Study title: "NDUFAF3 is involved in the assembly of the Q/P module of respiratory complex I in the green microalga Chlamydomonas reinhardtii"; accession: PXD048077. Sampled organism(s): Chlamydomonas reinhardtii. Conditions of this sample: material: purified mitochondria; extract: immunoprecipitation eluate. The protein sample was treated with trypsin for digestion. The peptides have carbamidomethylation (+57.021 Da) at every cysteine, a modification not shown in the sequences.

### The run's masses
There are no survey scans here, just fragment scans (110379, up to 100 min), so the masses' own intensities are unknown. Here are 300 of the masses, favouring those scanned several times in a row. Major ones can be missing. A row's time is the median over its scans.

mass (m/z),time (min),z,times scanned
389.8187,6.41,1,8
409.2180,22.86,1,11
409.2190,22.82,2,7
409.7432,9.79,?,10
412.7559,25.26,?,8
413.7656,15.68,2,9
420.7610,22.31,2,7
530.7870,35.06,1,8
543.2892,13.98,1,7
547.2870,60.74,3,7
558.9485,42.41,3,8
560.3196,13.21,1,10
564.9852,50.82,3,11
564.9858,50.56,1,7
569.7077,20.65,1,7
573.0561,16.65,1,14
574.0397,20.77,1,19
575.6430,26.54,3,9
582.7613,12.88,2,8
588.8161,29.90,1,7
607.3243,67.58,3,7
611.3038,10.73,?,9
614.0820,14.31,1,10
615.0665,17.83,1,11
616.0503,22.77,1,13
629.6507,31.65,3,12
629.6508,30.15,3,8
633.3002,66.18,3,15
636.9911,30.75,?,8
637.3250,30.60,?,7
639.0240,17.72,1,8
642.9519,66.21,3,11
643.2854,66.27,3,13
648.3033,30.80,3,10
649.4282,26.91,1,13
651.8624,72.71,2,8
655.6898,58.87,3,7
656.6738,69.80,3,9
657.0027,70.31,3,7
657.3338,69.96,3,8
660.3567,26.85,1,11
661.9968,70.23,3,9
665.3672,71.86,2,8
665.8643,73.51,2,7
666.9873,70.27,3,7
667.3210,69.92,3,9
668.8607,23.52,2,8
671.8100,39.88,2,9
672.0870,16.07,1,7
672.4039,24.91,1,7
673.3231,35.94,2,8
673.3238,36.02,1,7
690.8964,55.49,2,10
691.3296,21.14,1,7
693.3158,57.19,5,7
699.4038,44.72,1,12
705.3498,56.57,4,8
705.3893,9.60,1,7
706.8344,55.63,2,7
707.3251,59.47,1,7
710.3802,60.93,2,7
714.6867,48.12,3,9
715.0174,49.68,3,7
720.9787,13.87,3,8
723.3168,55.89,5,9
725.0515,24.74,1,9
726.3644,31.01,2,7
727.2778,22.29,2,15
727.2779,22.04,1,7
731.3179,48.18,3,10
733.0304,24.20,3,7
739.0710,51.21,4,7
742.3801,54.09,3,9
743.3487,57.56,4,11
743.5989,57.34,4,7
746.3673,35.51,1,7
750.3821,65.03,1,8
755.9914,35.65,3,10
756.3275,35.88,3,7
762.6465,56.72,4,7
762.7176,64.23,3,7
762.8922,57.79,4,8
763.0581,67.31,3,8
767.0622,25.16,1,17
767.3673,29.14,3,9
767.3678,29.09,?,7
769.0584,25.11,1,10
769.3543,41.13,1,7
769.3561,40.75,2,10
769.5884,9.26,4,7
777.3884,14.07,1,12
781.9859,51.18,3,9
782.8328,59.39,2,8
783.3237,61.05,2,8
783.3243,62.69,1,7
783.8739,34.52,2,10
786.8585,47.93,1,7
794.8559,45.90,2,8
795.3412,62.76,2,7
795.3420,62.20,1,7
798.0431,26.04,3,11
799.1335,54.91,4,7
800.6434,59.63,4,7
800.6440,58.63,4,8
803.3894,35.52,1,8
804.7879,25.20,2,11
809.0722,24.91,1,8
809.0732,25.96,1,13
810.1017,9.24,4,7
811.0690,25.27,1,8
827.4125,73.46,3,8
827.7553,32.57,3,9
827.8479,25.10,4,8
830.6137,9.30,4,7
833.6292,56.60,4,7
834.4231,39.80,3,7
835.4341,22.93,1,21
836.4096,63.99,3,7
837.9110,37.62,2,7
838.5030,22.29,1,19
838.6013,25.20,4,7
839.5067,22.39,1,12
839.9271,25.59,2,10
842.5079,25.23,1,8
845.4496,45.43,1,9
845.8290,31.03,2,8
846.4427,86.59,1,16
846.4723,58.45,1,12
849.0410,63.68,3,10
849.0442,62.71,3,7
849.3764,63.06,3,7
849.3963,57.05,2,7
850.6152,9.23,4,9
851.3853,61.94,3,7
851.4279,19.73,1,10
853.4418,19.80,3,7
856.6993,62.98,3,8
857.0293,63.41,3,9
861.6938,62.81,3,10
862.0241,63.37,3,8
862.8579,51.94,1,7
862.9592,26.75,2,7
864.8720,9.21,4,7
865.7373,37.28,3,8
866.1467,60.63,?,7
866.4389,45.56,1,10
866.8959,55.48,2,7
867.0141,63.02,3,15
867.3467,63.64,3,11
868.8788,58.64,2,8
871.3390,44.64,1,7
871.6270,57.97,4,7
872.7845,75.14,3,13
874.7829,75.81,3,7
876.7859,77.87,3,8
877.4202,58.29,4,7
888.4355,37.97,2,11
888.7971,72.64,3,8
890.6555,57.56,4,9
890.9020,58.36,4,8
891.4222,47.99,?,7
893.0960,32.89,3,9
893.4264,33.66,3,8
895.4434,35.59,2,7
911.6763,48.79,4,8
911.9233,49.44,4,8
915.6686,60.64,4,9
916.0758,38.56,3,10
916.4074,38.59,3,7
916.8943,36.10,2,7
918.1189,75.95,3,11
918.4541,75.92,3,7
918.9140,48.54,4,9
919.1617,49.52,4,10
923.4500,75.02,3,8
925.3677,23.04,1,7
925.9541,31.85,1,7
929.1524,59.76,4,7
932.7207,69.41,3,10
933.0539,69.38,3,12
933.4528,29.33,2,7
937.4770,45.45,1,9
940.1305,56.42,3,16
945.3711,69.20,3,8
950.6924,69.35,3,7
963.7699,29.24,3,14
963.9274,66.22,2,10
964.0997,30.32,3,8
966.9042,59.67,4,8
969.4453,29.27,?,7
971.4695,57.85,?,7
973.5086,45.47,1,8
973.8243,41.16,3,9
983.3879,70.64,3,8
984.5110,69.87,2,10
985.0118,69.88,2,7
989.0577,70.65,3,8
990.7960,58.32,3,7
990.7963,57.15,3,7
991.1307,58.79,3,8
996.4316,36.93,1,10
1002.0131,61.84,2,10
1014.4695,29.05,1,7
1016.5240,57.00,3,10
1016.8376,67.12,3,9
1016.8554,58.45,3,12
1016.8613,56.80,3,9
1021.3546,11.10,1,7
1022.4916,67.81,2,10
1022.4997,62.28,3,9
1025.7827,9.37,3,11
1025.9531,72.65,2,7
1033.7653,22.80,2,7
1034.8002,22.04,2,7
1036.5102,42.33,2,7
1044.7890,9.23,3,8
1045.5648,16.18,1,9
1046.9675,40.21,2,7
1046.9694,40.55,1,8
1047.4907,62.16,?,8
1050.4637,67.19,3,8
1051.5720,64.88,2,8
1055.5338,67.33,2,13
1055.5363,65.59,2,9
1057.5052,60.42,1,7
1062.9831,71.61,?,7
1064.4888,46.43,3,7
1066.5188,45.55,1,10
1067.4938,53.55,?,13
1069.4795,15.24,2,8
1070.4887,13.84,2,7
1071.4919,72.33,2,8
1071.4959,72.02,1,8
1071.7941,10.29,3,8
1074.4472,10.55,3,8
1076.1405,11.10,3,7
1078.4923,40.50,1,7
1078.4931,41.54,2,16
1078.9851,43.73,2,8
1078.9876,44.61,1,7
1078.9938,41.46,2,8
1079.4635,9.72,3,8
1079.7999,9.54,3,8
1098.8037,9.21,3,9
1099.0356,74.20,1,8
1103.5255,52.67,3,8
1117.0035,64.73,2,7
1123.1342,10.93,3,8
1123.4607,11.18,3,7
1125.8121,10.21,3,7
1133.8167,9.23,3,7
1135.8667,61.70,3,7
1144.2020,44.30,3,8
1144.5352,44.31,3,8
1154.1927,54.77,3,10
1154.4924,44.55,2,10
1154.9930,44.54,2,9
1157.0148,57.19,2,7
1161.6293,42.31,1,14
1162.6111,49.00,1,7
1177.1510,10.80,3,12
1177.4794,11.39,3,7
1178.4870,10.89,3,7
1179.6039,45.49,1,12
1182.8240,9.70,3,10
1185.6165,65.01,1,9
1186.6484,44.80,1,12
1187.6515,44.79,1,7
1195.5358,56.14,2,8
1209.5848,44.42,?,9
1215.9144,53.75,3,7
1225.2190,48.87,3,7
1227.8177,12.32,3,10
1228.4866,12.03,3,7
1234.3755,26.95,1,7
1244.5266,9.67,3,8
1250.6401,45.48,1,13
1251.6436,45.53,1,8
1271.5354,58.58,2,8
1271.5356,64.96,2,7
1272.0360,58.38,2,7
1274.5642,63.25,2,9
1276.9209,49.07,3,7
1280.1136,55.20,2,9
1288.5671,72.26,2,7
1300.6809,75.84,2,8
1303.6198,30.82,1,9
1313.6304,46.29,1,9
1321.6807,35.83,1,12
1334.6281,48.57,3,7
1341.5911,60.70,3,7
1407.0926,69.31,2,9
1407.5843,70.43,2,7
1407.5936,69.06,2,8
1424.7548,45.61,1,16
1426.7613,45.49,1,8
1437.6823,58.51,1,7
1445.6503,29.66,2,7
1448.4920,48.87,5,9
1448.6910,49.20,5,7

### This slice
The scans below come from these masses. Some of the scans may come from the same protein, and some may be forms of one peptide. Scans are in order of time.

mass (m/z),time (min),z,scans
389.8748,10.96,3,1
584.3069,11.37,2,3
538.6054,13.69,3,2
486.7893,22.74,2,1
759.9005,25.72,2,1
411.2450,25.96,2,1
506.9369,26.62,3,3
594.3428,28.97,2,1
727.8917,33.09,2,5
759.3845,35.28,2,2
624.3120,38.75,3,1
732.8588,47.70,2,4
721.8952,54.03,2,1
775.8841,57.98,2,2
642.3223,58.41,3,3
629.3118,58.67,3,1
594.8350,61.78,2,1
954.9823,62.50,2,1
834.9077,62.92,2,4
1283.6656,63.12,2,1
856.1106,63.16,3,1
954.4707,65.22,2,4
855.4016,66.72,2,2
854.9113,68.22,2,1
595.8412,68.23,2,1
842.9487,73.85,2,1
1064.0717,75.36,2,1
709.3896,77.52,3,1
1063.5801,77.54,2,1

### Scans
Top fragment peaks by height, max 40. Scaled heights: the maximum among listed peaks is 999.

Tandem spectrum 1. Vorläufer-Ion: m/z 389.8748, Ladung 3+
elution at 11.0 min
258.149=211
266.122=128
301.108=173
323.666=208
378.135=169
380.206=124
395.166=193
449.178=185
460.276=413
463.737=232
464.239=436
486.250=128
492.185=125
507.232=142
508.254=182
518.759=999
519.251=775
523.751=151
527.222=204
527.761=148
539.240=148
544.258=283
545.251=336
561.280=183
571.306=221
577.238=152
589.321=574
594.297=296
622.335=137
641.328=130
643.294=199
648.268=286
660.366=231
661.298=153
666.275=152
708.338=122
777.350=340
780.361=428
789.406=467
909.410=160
What each peak is: 258.149 -> y2-H2O, 460.276 -> y4, 463.737 -> y8²⁺, 508.254 -> b4, 518.759 -> y9-H2O²⁺, 519.251 -> y9-NH3²⁺, 527.761 -> y9²⁺, 561.280 -> b5-H2O, 571.306 -> y5-H2O, 589.321 -> y5, 660.366 -> y6, 708.338 -> b6, 789.406 -> y7
Proposed peptide: LQHEAEALEK (0.99)
Protein: Uncharacterized protein (CHLRE_06g293850v5, A8JFK6)

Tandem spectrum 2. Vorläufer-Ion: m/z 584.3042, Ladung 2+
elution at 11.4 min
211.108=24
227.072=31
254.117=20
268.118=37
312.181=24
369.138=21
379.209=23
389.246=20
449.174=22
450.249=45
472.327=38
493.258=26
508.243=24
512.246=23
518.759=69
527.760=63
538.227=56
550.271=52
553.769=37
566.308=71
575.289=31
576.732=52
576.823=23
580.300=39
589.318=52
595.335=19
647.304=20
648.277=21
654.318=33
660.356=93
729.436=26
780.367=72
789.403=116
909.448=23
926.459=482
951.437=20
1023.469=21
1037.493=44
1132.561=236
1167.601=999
Same neutral mass as scan 1, in a different charge state and at about the same time. The peaks in common include scan 1's b4, y5, y6, y7 and y9²⁺.
What each peak is: 379.209 -> b3, 389.246 -> y3, 508.243 -> b4, 518.759 -> y9-H2O²⁺, 527.760 -> y9²⁺, 575.289 -> precursor-H2O²⁺, 589.318 -> y5, 660.356 -> y6, 789.403 -> y7, 926.459 -> y8, 1037.493 -> y9-NH3, 1167.601 -> precursor
Proposed peptide: LQHEAEALEK (0.99)
Protein: Uncharacterized protein (CHLRE_06g293850v5, A8JFK6)

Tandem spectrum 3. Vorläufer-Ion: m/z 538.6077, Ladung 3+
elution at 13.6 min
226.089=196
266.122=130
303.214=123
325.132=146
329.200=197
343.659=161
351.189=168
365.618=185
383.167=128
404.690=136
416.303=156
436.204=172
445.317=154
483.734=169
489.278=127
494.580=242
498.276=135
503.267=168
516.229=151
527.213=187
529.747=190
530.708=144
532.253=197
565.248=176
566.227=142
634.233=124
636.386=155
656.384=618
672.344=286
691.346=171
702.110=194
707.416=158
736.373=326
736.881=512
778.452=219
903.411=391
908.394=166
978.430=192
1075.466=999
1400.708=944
What each peak is: 266.122 -> internal-AGH, 636.386 -> y6, 672.344 -> y15²⁺, 707.416 -> y7, 736.373 -> y17²⁺, 736.881 -> y17²⁺ iso1, 778.452 -> y8, 978.430 -> b13, 1400.708 -> y16
Proposed peptide: AAAGGGGAGHEAAVPAPPR (0.90)
Protein: 3-hydroxyisobutyrate dehydrogenase (CHLRE_14g630859v5, A0A2K3CYQ5)

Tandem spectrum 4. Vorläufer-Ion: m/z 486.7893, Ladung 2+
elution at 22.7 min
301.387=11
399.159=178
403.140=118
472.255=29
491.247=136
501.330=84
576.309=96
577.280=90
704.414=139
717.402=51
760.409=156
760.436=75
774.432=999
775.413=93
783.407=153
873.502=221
What each peak is: 501.330 -> y4, 717.402 -> y6, 774.432 -> y7, 873.502 -> y8
Proposed peptide: VVGSELIQK (0.90)

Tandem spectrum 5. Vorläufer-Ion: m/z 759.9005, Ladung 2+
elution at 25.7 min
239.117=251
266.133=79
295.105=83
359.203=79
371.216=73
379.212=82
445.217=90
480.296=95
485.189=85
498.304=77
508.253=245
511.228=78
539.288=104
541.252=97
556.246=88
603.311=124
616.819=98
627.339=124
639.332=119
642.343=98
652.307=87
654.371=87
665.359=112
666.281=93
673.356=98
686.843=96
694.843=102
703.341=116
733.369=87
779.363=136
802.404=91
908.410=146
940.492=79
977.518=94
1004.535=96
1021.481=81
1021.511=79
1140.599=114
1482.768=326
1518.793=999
Compared with scan 1, the neutral mass is about 351.18 Da heavier. Shared peaks include that scan's b4. Shifted by that mass, divided by the ion's charge: that scan's y5 to 940.492 (y8 here), y7 to 1140.599 (y10 here), y8²⁺ to 639.332 (y11²⁺ here).
What each peak is: 239.117 -> y2-H2O, 379.212 -> b3, 480.296 -> y4-H2O, 498.304 -> y4, 508.253 -> b4, 627.339 -> y5, 639.332 -> y11²⁺, 673.356 -> b12-H2O²⁺, 694.843 -> y12-NH3²⁺, 779.363 -> b7, 940.492 -> y8, 1021.481 -> b9, 1140.599 -> y10, 1518.793 -> precursor
Proposed peptide: LQHEAEALEKLTH (0.99)
Protein: Uncharacterized protein (CHLRE_06g293850v5, A8JFK6)

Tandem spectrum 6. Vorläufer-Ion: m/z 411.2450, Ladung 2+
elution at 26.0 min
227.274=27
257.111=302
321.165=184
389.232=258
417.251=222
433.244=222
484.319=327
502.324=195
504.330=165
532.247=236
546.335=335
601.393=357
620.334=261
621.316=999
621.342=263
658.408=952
What each peak is: 389.232 -> y3, 433.244 -> b4, 484.319 -> y4-H2O, 502.324 -> y4, 546.335 -> b5, 601.393 -> y5, 658.408 -> y6
Proposed peptide: YGVLIEK (0.99)
Protein: thioredoxin-dependent peroxiredoxin (CHLRE_17g743897v5, A0A2K3CRX7)

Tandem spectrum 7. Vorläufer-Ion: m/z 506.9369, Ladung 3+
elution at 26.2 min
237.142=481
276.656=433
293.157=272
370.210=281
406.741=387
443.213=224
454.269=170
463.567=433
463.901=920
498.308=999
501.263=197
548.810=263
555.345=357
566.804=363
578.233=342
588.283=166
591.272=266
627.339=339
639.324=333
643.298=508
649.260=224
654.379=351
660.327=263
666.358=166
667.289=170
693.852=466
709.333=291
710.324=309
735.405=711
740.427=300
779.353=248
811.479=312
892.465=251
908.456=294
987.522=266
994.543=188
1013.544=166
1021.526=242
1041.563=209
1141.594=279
Same neutral mass as scan 5, at another charge and at about the same time. Shared peaks include scan 5's b7, y4, y5 and y11²⁺.
What each peak is: 370.210 -> y3, 443.213 -> internal-EALE, 498.308 -> y4, 501.263 -> precursor-NH3³⁺, 627.339 -> y5, 639.324 -> y11²⁺, 740.427 -> y6, 779.353 -> b7, 811.479 -> y7, 892.465 -> b8
Proposed peptide: LQHEAEALEKLTH (0.99)
Protein: Uncharacterized protein (CHLRE_06g293850v5, A8JFK6)

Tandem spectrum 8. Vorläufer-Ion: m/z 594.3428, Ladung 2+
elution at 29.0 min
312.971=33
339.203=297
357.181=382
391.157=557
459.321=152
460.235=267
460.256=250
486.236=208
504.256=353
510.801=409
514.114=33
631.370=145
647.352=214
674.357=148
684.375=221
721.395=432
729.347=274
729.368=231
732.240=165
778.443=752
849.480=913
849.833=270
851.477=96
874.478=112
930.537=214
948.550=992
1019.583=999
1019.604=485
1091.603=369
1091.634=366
What each peak is: 339.203 -> b4, 391.157 -> internal-AFGD, 459.321 -> y4, 631.370 -> y6, 729.347 -> b8, 778.443 -> y7, 849.480 -> y8, 930.537 -> y9-H2O, 948.550 -> y9, 1019.583 -> y10
Proposed peptide: PAAVAFGDIAKK (0.99)
Protein: Uncharacterized protein (CHLRE_01g013700v5, A8HPF4)

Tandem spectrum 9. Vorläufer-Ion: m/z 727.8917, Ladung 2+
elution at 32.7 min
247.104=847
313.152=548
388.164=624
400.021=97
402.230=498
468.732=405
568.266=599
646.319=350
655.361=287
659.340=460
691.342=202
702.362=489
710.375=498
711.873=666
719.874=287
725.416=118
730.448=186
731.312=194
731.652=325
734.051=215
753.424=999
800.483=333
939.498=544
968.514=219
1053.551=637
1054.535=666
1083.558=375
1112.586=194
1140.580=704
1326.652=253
What each peak is: 313.152 -> internal-GSPA, 388.164 -> internal-WGGS, 402.230 -> y4, 646.319 -> b13-NH3²⁺, 702.362 -> y7, 753.424 -> b7, 939.498 -> b8, 1053.551 -> b10, 1112.586 -> a11, 1140.580 -> b11
Proposed peptide: RIPSGELWGGSPAK (0.90)
Protein: Uncharacterized protein (CHLRE_06g293850v5, A8JFK6)

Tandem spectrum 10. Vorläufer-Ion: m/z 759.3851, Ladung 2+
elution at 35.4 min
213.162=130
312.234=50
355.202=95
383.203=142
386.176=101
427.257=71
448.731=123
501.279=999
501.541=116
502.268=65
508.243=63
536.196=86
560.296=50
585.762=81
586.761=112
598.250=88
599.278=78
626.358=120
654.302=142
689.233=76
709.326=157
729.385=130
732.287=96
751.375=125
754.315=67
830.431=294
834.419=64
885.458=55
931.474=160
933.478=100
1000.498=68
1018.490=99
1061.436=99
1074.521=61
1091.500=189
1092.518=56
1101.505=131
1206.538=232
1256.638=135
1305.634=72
What each peak is: 213.162 -> b2, 312.234 -> b3, 427.257 -> b4, 501.279 -> y5, 599.278 -> y6-NH3, 729.385 -> y7, 830.431 -> y8, 931.474 -> y9, 1091.500 -> y10, 1206.538 -> y11, 1305.634 -> y12
Proposed peptide: VLVDCTTLDPGTAR (0.99)
Protein: 3-hydroxyisobutyrate dehydrogenase (CHLRE_14g630859v5, A0A2K3CYQ5)

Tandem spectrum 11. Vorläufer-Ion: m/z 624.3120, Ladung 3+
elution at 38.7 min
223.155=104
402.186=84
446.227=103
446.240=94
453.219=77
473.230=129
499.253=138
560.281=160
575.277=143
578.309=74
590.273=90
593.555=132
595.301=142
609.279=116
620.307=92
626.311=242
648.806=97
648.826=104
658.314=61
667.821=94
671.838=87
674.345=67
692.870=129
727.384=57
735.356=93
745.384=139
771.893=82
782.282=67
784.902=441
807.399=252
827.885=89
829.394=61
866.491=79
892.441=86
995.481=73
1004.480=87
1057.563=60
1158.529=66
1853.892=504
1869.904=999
What each peak is: 446.240 -> y4, 575.277 -> y5, 590.273 -> b11-H2O²⁺, 648.826 -> b12²⁺, 674.345 -> y6, 727.384 -> y7-H2O, 735.356 -> y13²⁺, 745.384 -> y7, 784.902 -> y14²⁺, 892.441 -> y16²⁺, 995.481 -> b9, 1004.480 -> y9
Proposed peptide: SSQVQSHLQMAVEAAER (0.99)
Protein: 3-hydroxyisobutyrate dehydrogenase (CHLRE_14g630859v5, A0A2K3CYQ5)

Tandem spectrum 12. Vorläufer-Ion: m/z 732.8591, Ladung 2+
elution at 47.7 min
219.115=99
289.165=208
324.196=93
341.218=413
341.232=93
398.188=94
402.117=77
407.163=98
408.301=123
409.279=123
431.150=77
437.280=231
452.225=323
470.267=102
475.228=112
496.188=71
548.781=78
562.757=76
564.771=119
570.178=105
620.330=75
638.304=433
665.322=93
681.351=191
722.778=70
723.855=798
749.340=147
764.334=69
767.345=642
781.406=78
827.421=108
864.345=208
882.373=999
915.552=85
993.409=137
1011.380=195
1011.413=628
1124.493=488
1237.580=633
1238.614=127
What each peak is: 289.165 -> y2, 324.196 -> b3-NH3, 341.218 -> b3, 437.280 -> b4-NH3, 452.225 -> y3, 562.757 -> y8²⁺, 638.304 -> y4, 681.351 -> b6-NH3, 723.855 -> precursor-H2O²⁺, 749.340 -> y5-H2O, 767.345 -> y5, 827.421 -> b7, 882.373 -> y6, 993.409 -> y7-H2O, 1011.413 -> y7, 1124.493 -> y8, 1237.580 -> y9
Proposed peptide: QVLIEDEWYNR (0.99)
Protein: Uncharacterized protein (CHLRE_06g293850v5, A8JFK6)

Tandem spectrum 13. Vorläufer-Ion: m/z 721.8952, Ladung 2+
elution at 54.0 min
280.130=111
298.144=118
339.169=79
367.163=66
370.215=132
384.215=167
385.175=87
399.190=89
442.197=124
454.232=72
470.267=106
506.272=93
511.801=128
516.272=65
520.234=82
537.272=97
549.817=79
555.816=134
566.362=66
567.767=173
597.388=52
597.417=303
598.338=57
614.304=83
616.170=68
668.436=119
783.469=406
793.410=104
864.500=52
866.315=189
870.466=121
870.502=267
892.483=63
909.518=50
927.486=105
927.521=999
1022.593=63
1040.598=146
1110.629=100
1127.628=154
What each peak is: 298.144 -> b3-H2O, 385.175 -> b4-H2O, 511.801 -> y10-H2O²⁺, 516.272 -> b5, 555.816 -> y11-NH3²⁺, 597.417 -> y5, 668.436 -> y6, 783.469 -> y7, 870.502 -> y8, 909.518 -> y9-H2O, 927.521 -> y9, 1022.593 -> y10-H2O, 1040.598 -> y10, 1110.629 -> y11-NH3, 1127.628 -> y11
Proposed peptide: ESVSLGSDAPLLVR (0.99)
Protein: Amidinotransferase (CHLRE_06g267350v5, A0A2K3DN34)

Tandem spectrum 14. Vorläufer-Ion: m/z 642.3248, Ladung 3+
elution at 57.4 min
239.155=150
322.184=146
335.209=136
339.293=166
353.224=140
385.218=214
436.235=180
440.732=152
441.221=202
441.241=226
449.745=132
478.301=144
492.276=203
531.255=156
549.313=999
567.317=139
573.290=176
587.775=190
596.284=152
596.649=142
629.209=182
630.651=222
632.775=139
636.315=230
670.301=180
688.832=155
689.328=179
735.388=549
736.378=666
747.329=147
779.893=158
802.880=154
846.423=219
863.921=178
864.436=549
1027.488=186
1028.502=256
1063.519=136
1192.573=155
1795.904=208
What each peak is: 239.155 -> b2-H2O, 322.184 -> y2, 353.224 -> b3-NH3, 385.218 -> b7²⁺, 436.235 -> y3, 440.732 -> b8-H2O²⁺, 441.221 -> b8-NH3²⁺, 549.313 -> y4, 567.317 -> b5-NH3, 636.315 -> precursor-H2O³⁺, 688.832 -> b11²⁺, 689.328 -> b11²⁺ iso1, 735.388 -> y5, 736.378 -> b12-H2O²⁺, 846.423 -> y6-H2O, 864.436 -> y6, 1027.488 -> y7
Proposed peptide: QKLVDQGEYEWINFR (0.99)
Protein: Uncharacterized protein (CHLRE_06g293850v5, A8JFK6)

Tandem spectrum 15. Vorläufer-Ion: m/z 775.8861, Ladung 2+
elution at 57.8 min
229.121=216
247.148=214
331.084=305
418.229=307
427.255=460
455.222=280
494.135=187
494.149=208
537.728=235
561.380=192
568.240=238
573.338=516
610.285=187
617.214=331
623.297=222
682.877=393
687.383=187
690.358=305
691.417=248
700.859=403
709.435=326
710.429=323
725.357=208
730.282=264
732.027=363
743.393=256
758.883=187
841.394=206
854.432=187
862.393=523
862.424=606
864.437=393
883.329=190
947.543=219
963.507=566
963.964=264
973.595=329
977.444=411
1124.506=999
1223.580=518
What each peak is: 229.121 -> b2, 427.255 -> b4, 573.338 -> y5, 862.424 -> y8, 977.444 -> y9, 1124.506 -> y10, 1223.580 -> y11
Proposed peptide: DLVVFDSN[Deamidated]SIAVDR (0.75); none of these (0.25)
Protein: 3-hydroxyisobutyrate dehydrogenase (CHLRE_14g630859v5, A0A2K3CYQ5), if the peptide is right

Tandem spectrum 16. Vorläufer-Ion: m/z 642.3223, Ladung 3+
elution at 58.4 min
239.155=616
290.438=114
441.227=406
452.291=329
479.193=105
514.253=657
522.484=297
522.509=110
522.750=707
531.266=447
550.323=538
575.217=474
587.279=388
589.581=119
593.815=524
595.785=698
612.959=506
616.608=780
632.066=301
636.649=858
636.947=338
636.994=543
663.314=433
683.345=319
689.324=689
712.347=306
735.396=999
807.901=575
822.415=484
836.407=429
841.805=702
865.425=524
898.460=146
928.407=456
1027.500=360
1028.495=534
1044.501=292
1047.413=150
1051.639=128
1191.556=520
What each peak is: 441.227 -> b8-NH3²⁺, 452.291 -> b4-NH3, 479.193 -> internal-YEW, 514.253 -> y7²⁺, 522.750 -> b9-NH3²⁺, 531.266 -> b9²⁺, 587.279 -> b10-NH3²⁺, 595.785 -> b10²⁺, 636.649 -> precursor-NH3³⁺, 735.396 -> y5, 898.460 -> b8, 1027.500 -> y7, 1044.501 -> b9-NH3
Proposed peptide: QKLVDQGEYEWINFR (0.60); none of these (0.40)
Protein: Uncharacterized protein (CHLRE_06g293850v5, A8JFK6), if the peptide is right

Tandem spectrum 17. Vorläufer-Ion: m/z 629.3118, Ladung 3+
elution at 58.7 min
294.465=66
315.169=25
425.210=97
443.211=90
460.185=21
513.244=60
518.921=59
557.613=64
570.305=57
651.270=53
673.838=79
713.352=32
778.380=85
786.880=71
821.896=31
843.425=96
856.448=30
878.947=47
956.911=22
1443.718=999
What each peak is: 425.210 -> b4-H2O, 443.211 -> b4, 513.244 -> internal-PGTAW, 673.838 -> y11²⁺, 713.352 -> y12-H2O²⁺, 778.380 -> y13-NH3²⁺, 786.880 -> y13²⁺, 843.425 -> y14²⁺, 878.947 -> y15²⁺, 1443.718 -> y12
Proposed peptide: EALEPGTAWRDVEAWR (0.90)
Protein: Uncharacterized protein (CHLRE_06g293850v5, A8JFK6)

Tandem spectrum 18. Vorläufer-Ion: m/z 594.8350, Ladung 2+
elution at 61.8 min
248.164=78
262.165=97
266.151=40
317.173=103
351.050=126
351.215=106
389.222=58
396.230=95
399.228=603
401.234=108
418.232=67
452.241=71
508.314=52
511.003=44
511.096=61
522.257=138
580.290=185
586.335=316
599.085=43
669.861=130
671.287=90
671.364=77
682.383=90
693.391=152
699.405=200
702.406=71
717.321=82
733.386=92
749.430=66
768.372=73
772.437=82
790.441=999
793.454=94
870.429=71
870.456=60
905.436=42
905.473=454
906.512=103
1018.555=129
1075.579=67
What each peak is: 248.164 -> y2, 399.228 -> b4, 508.314 -> y4, 693.391 -> y6, 772.437 -> y7-H2O, 790.441 -> y7, 905.473 -> y8, 1018.555 -> y9, 1075.579 -> y10
Proposed peptide: LGIDPGQLFTK (0.99)
Protein: Uncharacterized protein (CHLRE_12g490650v5, A8ILQ0)

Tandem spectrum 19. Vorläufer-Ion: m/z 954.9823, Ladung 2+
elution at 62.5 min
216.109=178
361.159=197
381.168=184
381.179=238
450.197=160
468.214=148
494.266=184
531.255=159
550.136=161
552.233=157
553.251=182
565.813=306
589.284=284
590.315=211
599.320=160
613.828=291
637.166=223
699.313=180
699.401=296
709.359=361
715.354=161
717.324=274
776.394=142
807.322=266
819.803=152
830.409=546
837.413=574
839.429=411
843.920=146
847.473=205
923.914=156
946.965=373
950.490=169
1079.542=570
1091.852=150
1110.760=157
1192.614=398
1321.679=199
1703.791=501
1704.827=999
What each peak is: 361.159 -> b3, 381.179 -> y3, 494.266 -> y4, 699.313 -> b6-H2O, 709.359 -> y6, 717.324 -> b6, 830.409 -> b7, 837.413 -> y7, 950.490 -> y8, 1079.542 -> y9, 1192.614 -> y10, 1321.679 -> y11
Proposed peptide: TMQNLEIELQSQLSM[Oxidation]K (0.99)

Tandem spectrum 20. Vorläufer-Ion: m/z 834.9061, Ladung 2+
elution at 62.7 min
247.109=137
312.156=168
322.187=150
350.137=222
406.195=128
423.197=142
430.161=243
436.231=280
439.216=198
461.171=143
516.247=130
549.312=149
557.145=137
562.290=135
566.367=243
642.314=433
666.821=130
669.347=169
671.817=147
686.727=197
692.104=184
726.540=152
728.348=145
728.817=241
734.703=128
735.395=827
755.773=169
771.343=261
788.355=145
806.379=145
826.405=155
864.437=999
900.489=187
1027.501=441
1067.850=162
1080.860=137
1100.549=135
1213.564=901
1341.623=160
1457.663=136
Against scan 14, the neutral mass is about 256.15 Da lighter. Recurring here: that scan's y2, y3, y4, y5, y6 and y7.
What each peak is: 322.187 -> y2, 350.137 -> internal-GEY, 436.231 -> y3, 439.216 -> b4-NH3, 549.312 -> y4, 642.314 -> b6, 735.395 -> y5, 864.437 -> y6, 1027.501 -> y7, 1213.564 -> y9, 1341.623 -> y10
Proposed peptide: LVDQGEYEWINFR (0.99)
Protein: Uncharacterized protein (CHLRE_06g293850v5, A8JFK6)

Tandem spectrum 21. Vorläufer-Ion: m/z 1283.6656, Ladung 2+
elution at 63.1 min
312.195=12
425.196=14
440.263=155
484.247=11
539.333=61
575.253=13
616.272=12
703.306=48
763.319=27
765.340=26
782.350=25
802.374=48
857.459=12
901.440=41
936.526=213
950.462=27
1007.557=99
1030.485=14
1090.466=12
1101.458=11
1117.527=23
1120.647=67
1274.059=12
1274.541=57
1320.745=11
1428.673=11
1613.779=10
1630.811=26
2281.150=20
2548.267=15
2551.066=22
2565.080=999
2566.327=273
What each peak is: 440.263 -> y4, 539.333 -> y5, 575.253 -> b5, 703.306 -> b7, 802.374 -> b8, 901.440 -> b9, 936.526 -> y9, 1007.557 -> y10, 1030.485 -> b10, 1117.527 -> b11, 1120.647 -> y11, 1320.745 -> y13, 1428.673 -> b14-H2O, 1630.811 -> b16, 2281.150 -> y22, 2566.327 -> precursor
Proposed peptide: SVVCEGAVVESESILAPNSVVPPAR (0.99)
Protein: Uncharacterized protein (CHLRE_06g293850v5, A8JFK6)

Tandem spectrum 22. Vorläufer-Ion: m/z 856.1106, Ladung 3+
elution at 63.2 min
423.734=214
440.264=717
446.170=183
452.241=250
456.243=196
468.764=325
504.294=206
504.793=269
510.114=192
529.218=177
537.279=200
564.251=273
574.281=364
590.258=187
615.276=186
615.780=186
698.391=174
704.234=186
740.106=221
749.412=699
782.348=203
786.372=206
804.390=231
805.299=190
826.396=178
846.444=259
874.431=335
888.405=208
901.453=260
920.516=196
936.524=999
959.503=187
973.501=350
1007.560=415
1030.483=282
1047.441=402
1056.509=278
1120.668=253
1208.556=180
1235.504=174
The same neutral mass as scan 21, in a different charge state and at about the same time. Shared peaks include scan 21's b9, b10, y4, y9, y10 and y11.
What each peak is: 440.264 -> y4, 446.170 -> internal-VCEG, 468.764 -> y9²⁺, 504.294 -> y10²⁺, 901.453 -> b9, 936.524 -> y9, 959.503 -> y19-NH3²⁺, 1007.560 -> y10, 1030.483 -> b10, 1120.668 -> y11
Proposed peptide: SVVCEGAVVESESILAPNSVVPPAR (0.90)
Protein: Uncharacterized protein (CHLRE_06g293850v5, A8JFK6)

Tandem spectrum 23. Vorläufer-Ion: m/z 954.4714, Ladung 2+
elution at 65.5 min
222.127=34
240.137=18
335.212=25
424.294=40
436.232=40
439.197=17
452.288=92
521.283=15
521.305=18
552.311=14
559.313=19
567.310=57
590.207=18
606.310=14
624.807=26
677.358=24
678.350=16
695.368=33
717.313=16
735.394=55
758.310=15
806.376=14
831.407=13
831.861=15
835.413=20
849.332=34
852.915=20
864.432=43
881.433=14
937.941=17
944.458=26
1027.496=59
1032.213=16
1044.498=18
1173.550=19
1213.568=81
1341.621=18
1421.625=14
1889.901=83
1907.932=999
Against scan 14, this peptide measures about 17.02 Da lighter. Shared peaks include scan 14's y3, y5, y6 and y7.
What each peak is: 222.127 -> b2-H2O, 240.137 -> b2, 335.212 -> b3-H2O, 424.294 -> a4, 436.232 -> y3, 452.288 -> b4, 567.310 -> b5, 677.358 -> b6-H2O, 678.350 -> b6-NH3, 695.368 -> b6, 735.394 -> y5, 864.432 -> y6, 881.433 -> b8, 1027.496 -> y7, 1044.498 -> b9, 1173.550 -> b10, 1213.568 -> y9, 1341.621 -> y10, 1907.932 -> precursor
Proposed peptide: [Gln->pyro-Glu]-QKLVDQGEYEWINFR (0.99)
Protein: Uncharacterized protein (CHLRE_06g293850v5, A8JFK6)

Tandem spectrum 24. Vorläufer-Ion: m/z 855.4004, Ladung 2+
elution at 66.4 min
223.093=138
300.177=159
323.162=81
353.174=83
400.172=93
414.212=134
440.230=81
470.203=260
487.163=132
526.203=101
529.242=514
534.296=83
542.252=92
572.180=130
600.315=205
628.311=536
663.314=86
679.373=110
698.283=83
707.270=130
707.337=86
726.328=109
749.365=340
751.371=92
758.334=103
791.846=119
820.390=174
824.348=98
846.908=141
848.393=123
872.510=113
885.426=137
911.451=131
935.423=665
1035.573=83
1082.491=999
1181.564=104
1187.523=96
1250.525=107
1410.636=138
What each peak is: 414.212 -> b3, 529.242 -> b4, 600.315 -> a5, 628.311 -> b5, 749.365 -> y6, 820.390 -> y7, 935.423 -> y8, 1082.491 -> y9, 1181.564 -> y10, 1410.636 -> y12
Proposed peptide: LWNDVFN[Deamidated]ASQDMLR (0.98)
Protein: Malate synthase (MS1, Q6X898)

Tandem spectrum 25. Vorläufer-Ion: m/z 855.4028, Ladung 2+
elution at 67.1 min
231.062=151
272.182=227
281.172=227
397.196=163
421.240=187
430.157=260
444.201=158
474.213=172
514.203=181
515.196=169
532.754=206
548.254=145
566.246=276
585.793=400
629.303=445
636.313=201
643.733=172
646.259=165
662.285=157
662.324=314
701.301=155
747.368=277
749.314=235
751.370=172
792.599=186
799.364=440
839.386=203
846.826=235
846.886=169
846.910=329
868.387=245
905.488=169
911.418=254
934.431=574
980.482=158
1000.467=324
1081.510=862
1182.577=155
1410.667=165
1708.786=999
What each peak is: 532.754 -> y9-NH3²⁺, 629.303 -> b5, 662.324 -> y5, 846.886 -> precursor-NH3²⁺, 934.431 -> y8, 1081.510 -> y9
Proposed peptide: LWN[Deamidated]DVFNASQDMLR (0.40); none of these (0.60)
Protein: Malate synthase (MS1, Q6X898), if the peptide is right

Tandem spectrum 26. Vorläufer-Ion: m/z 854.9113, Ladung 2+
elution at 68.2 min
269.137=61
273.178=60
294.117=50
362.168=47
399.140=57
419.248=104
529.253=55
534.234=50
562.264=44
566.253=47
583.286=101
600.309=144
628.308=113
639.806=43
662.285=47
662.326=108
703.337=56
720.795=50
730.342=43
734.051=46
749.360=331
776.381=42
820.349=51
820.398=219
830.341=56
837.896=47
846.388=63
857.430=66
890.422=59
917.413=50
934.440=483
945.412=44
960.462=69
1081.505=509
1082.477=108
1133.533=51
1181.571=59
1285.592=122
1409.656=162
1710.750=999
Compared with scan 24, the neutral mass is about 0.98 Da lighter. Recurring here: that scan's b5, y6 and y7. Moved by the same mass: that scan's y8 to 934.440, y9 to 1081.505, y12 to 1409.656.
What each peak is: 362.168 -> internal-DVF, 419.248 -> y3, 600.309 -> a5, 628.308 -> b5, 662.326 -> y5, 749.360 -> y6, 820.398 -> y7, 846.388 -> precursor-NH3²⁺, 917.413 -> y8-NH3, 934.440 -> y8, 960.462 -> b8, 1081.505 -> y9, 1409.656 -> y12
Proposed peptide: LWNDVFNASQDMLR (0.99)
Protein: Malate synthase (MS1, Q6X898)

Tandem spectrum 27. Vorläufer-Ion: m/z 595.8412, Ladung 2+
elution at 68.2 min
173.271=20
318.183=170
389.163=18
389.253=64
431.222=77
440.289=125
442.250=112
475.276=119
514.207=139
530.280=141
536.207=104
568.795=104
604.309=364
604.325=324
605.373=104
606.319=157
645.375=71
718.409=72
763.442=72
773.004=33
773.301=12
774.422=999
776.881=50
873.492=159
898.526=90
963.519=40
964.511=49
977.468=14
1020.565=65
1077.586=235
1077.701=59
What each peak is: 318.183 -> b3, 530.280 -> y5-NH3, 604.325 -> y6, 774.422 -> y8, 873.492 -> y9, 1020.565 -> y10, 1077.586 -> y11
Proposed peptide: IGFVGLGAMGLR (0.90)
Protein: 3-hydroxyisobutyrate dehydrogenase (CHLRE_14g630859v5, A0A2K3CYQ5)

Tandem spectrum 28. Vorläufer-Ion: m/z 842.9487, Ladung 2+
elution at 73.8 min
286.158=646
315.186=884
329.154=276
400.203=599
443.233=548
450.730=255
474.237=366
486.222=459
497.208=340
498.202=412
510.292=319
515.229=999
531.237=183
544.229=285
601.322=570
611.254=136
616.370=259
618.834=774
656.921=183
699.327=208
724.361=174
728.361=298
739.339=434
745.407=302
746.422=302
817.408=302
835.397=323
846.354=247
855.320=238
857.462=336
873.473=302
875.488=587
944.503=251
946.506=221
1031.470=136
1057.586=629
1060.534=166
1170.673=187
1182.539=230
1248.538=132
What each peak is: 286.158 -> b2, 400.203 -> b3, 486.222 -> internal-QELD, 497.208 -> b4-H2O, 498.202 -> b4-NH3, 515.229 -> b4, 616.370 -> y5, 724.361 -> b6-NH3, 745.407 -> y6, 873.473 -> y7, 944.503 -> y8, 1057.586 -> y9, 1170.673 -> y10
Proposed peptide: WVNDLLAQELDQLK (0.99)
Protein: Malate synthase (MS1, Q6X898)

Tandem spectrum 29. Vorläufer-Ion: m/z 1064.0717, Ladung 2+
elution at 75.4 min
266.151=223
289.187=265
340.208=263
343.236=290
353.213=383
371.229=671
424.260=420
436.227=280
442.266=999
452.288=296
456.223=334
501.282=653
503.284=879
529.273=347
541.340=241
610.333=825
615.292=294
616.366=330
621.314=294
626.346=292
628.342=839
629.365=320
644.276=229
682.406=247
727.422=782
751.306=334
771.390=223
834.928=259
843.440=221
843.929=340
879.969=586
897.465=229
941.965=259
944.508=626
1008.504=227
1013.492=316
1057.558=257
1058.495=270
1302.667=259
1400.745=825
What each peak is: 343.236 -> a4, 353.213 -> b4-H2O, 371.229 -> b4, 424.260 -> b5-H2O, 442.266 -> b5, 503.284 -> y4, 610.333 -> b6-H2O, 616.366 -> y5, 628.342 -> b6, 727.422 -> b7, 834.928 -> y14-NH3²⁺, 843.440 -> y14²⁺, 944.508 -> y8, 1400.745 -> y12
Proposed peptide: VVTAAWVN[Deamidated]DLLAQELDQLK (0.85); none of these (0.15)
Protein: Malate synthase (MS1, Q6X898)

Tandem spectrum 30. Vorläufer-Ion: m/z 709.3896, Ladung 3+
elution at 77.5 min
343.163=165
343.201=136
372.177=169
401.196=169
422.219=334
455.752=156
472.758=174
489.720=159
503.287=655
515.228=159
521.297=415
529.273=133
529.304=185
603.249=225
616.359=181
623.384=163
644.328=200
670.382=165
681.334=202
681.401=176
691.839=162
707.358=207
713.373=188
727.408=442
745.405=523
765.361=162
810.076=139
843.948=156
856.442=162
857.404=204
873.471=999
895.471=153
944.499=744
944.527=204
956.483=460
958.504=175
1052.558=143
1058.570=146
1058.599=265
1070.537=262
Relative to scan 29, the neutral mass is about 0.98 Da lighter. Shared peaks include that scan's b7, y4, y5 and y8.
What each peak is: 343.163 -> internal-NDL, 472.758 -> y8²⁺, 503.287 -> y4, 515.228 -> internal-WVND, 529.304 -> y9²⁺, 616.359 -> y5, 727.408 -> b7, 745.405 -> y6, 856.442 -> y7-NH3, 873.471 -> y7, 944.499 -> y8, 956.483 -> b9, 1052.558 -> b10-NH3
Proposed peptide: VVTAAWVNDLLAQELDQLK (0.90)
Protein: Malate synthase (MS1, Q6X898)

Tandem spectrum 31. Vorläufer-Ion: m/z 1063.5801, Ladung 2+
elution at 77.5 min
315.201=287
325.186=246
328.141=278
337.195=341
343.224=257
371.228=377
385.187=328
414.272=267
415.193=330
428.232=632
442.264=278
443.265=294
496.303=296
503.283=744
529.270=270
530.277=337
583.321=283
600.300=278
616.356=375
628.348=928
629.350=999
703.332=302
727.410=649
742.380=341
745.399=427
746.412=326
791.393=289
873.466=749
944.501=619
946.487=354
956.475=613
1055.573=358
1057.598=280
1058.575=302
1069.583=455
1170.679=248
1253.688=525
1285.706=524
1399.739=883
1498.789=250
Same neutral mass as scan 30, in a different charge state and at about the same time. The peaks in common include scan 30's b7, b9, y4, y5, y6, y7 and y8.
What each peak is: 371.228 -> b4, 414.272 -> a5, 442.264 -> b5, 503.283 -> y4, 616.356 -> y5, 628.348 -> b6, 727.410 -> b7, 745.399 -> y6, 873.466 -> y7, 944.501 -> y8, 956.475 -> b9, 1057.598 -> y9, 1069.583 -> b10, 1170.679 -> y10, 1253.688 -> b12, 1285.706 -> y11, 1399.739 -> y12, 1498.789 -> y13
Proposed peptide: VVTAAWVNDLLAQELDQLK (0.99)
Protein: Malate synthase (MS1, Q6X898)

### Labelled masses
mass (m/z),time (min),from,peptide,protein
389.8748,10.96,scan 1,LQHEAEALEK,Uncharacterized protein (A8JFK6)
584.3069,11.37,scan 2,LQHEAEALEK,Uncharacterized protein (A8JFK6)
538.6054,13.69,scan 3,AAAGGGGAGHEAAVPAPPR,3-hydroxyisobutyrate dehydrogenase (A0A2K3CYQ5)
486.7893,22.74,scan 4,VVGSELIQK,-
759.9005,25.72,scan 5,LQHEAEALEKLTH,Uncharacterized protein (A8JFK6)
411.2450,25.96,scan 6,YGVLIEK,thioredoxin-dependent peroxiredoxin (A0A2K3CRX7)
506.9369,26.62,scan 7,LQHEAEALEKLTH,Uncharacterized protein (A8JFK6)
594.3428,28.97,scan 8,PAAVAFGDIAKK,Uncharacterized protein (A8HPF4)
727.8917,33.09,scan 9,RIPSGELWGGSPAK,Uncharacterized protein (A8JFK6)
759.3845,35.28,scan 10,VLVDCTTLDPGTAR,3-hydroxyisobutyrate dehydrogenase (A0A2K3CYQ5)
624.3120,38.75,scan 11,SSQVQSHLQMAVEAAER,3-hydroxyisobutyrate dehydrogenase (A0A2K3CYQ5)
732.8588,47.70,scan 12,QVLIEDEWYNR,Uncharacterized protein (A8JFK6)
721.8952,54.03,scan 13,ESVSLGSDAPLLVR,Amidinotransferase (A0A2K3DN34)
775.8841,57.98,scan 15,DLVVFDSN[Deamidated]SIAVDR (uncertain),"3-hydroxyisobutyrate dehydrogenase (A0A2K3CYQ5), if the peptide is right"
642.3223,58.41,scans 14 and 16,QKLVDQGEYEWINFR,Uncharacterized protein (A8JFK6)
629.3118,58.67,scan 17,EALEPGTAWRDVEAWR,Uncharacterized protein (A8JFK6)
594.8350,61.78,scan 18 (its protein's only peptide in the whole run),LGIDPGQLFTK,Uncharacterized protein (A8ILQ0) (rests on one peptide)
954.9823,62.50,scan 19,TMQNLEIELQSQLSM[Oxidation]K,-
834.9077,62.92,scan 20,LVDQGEYEWINFR,Uncharacterized protein (A8JFK6)
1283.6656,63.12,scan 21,SVVCEGAVVESESILAPNSVVPPAR,Uncharacterized protein (A8JFK6)
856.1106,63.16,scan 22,SVVCEGAVVESESILAPNSVVPPAR,Uncharacterized protein (A8JFK6)
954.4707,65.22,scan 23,[Gln->pyro-Glu]-QKLVDQGEYEWINFR,Uncharacterized protein (A8JFK6)
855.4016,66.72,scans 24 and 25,LWNDVFN[Deamidated]ASQDMLR,MS1
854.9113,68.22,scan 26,LWNDVFNASQDMLR,MS1
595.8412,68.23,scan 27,IGFVGLGAMGLR,3-hydroxyisobutyrate dehydrogenase (A0A2K3CYQ5)
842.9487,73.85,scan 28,WVNDLLAQELDQLK,MS1
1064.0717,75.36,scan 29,VVTAAWVN[Deamidated]DLLAQELDQLK,MS1
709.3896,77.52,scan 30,VVTAAWVNDLLAQELDQLK,MS1
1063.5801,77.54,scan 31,VVTAAWVNDLLAQELDQLK,MS1

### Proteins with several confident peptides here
- Scans 1, 2, 5, 7, 9, 12, 14, 17, 20, 21, 22 and 23: 8 peptides of Uncharacterized protein (CHLRE_06g293850v5, A8JFK6). These scans cover residues 42-52, 160-198, 229-259 and 267-279 of its 279 residues. Scan 16 may belong here too.
- Scans 3, 10, 11 and 27: 4 peptides of 3-hydroxyisobutyrate dehydrogenase (CHLRE_14g630859v5, A0A2K3CYQ5). These scans cover residues 23-34, 90-108, 162-175 and 330-346 of its 403 residues. Scan 15 may belong here too.
- Scans 24, 26, 28, 29, 30 and 31: 3 peptides of Malate synthase (MS1, Q6X898). These scans cover residues 225-238 and 479-497 of its 546 residues. Scan 25 may belong here too.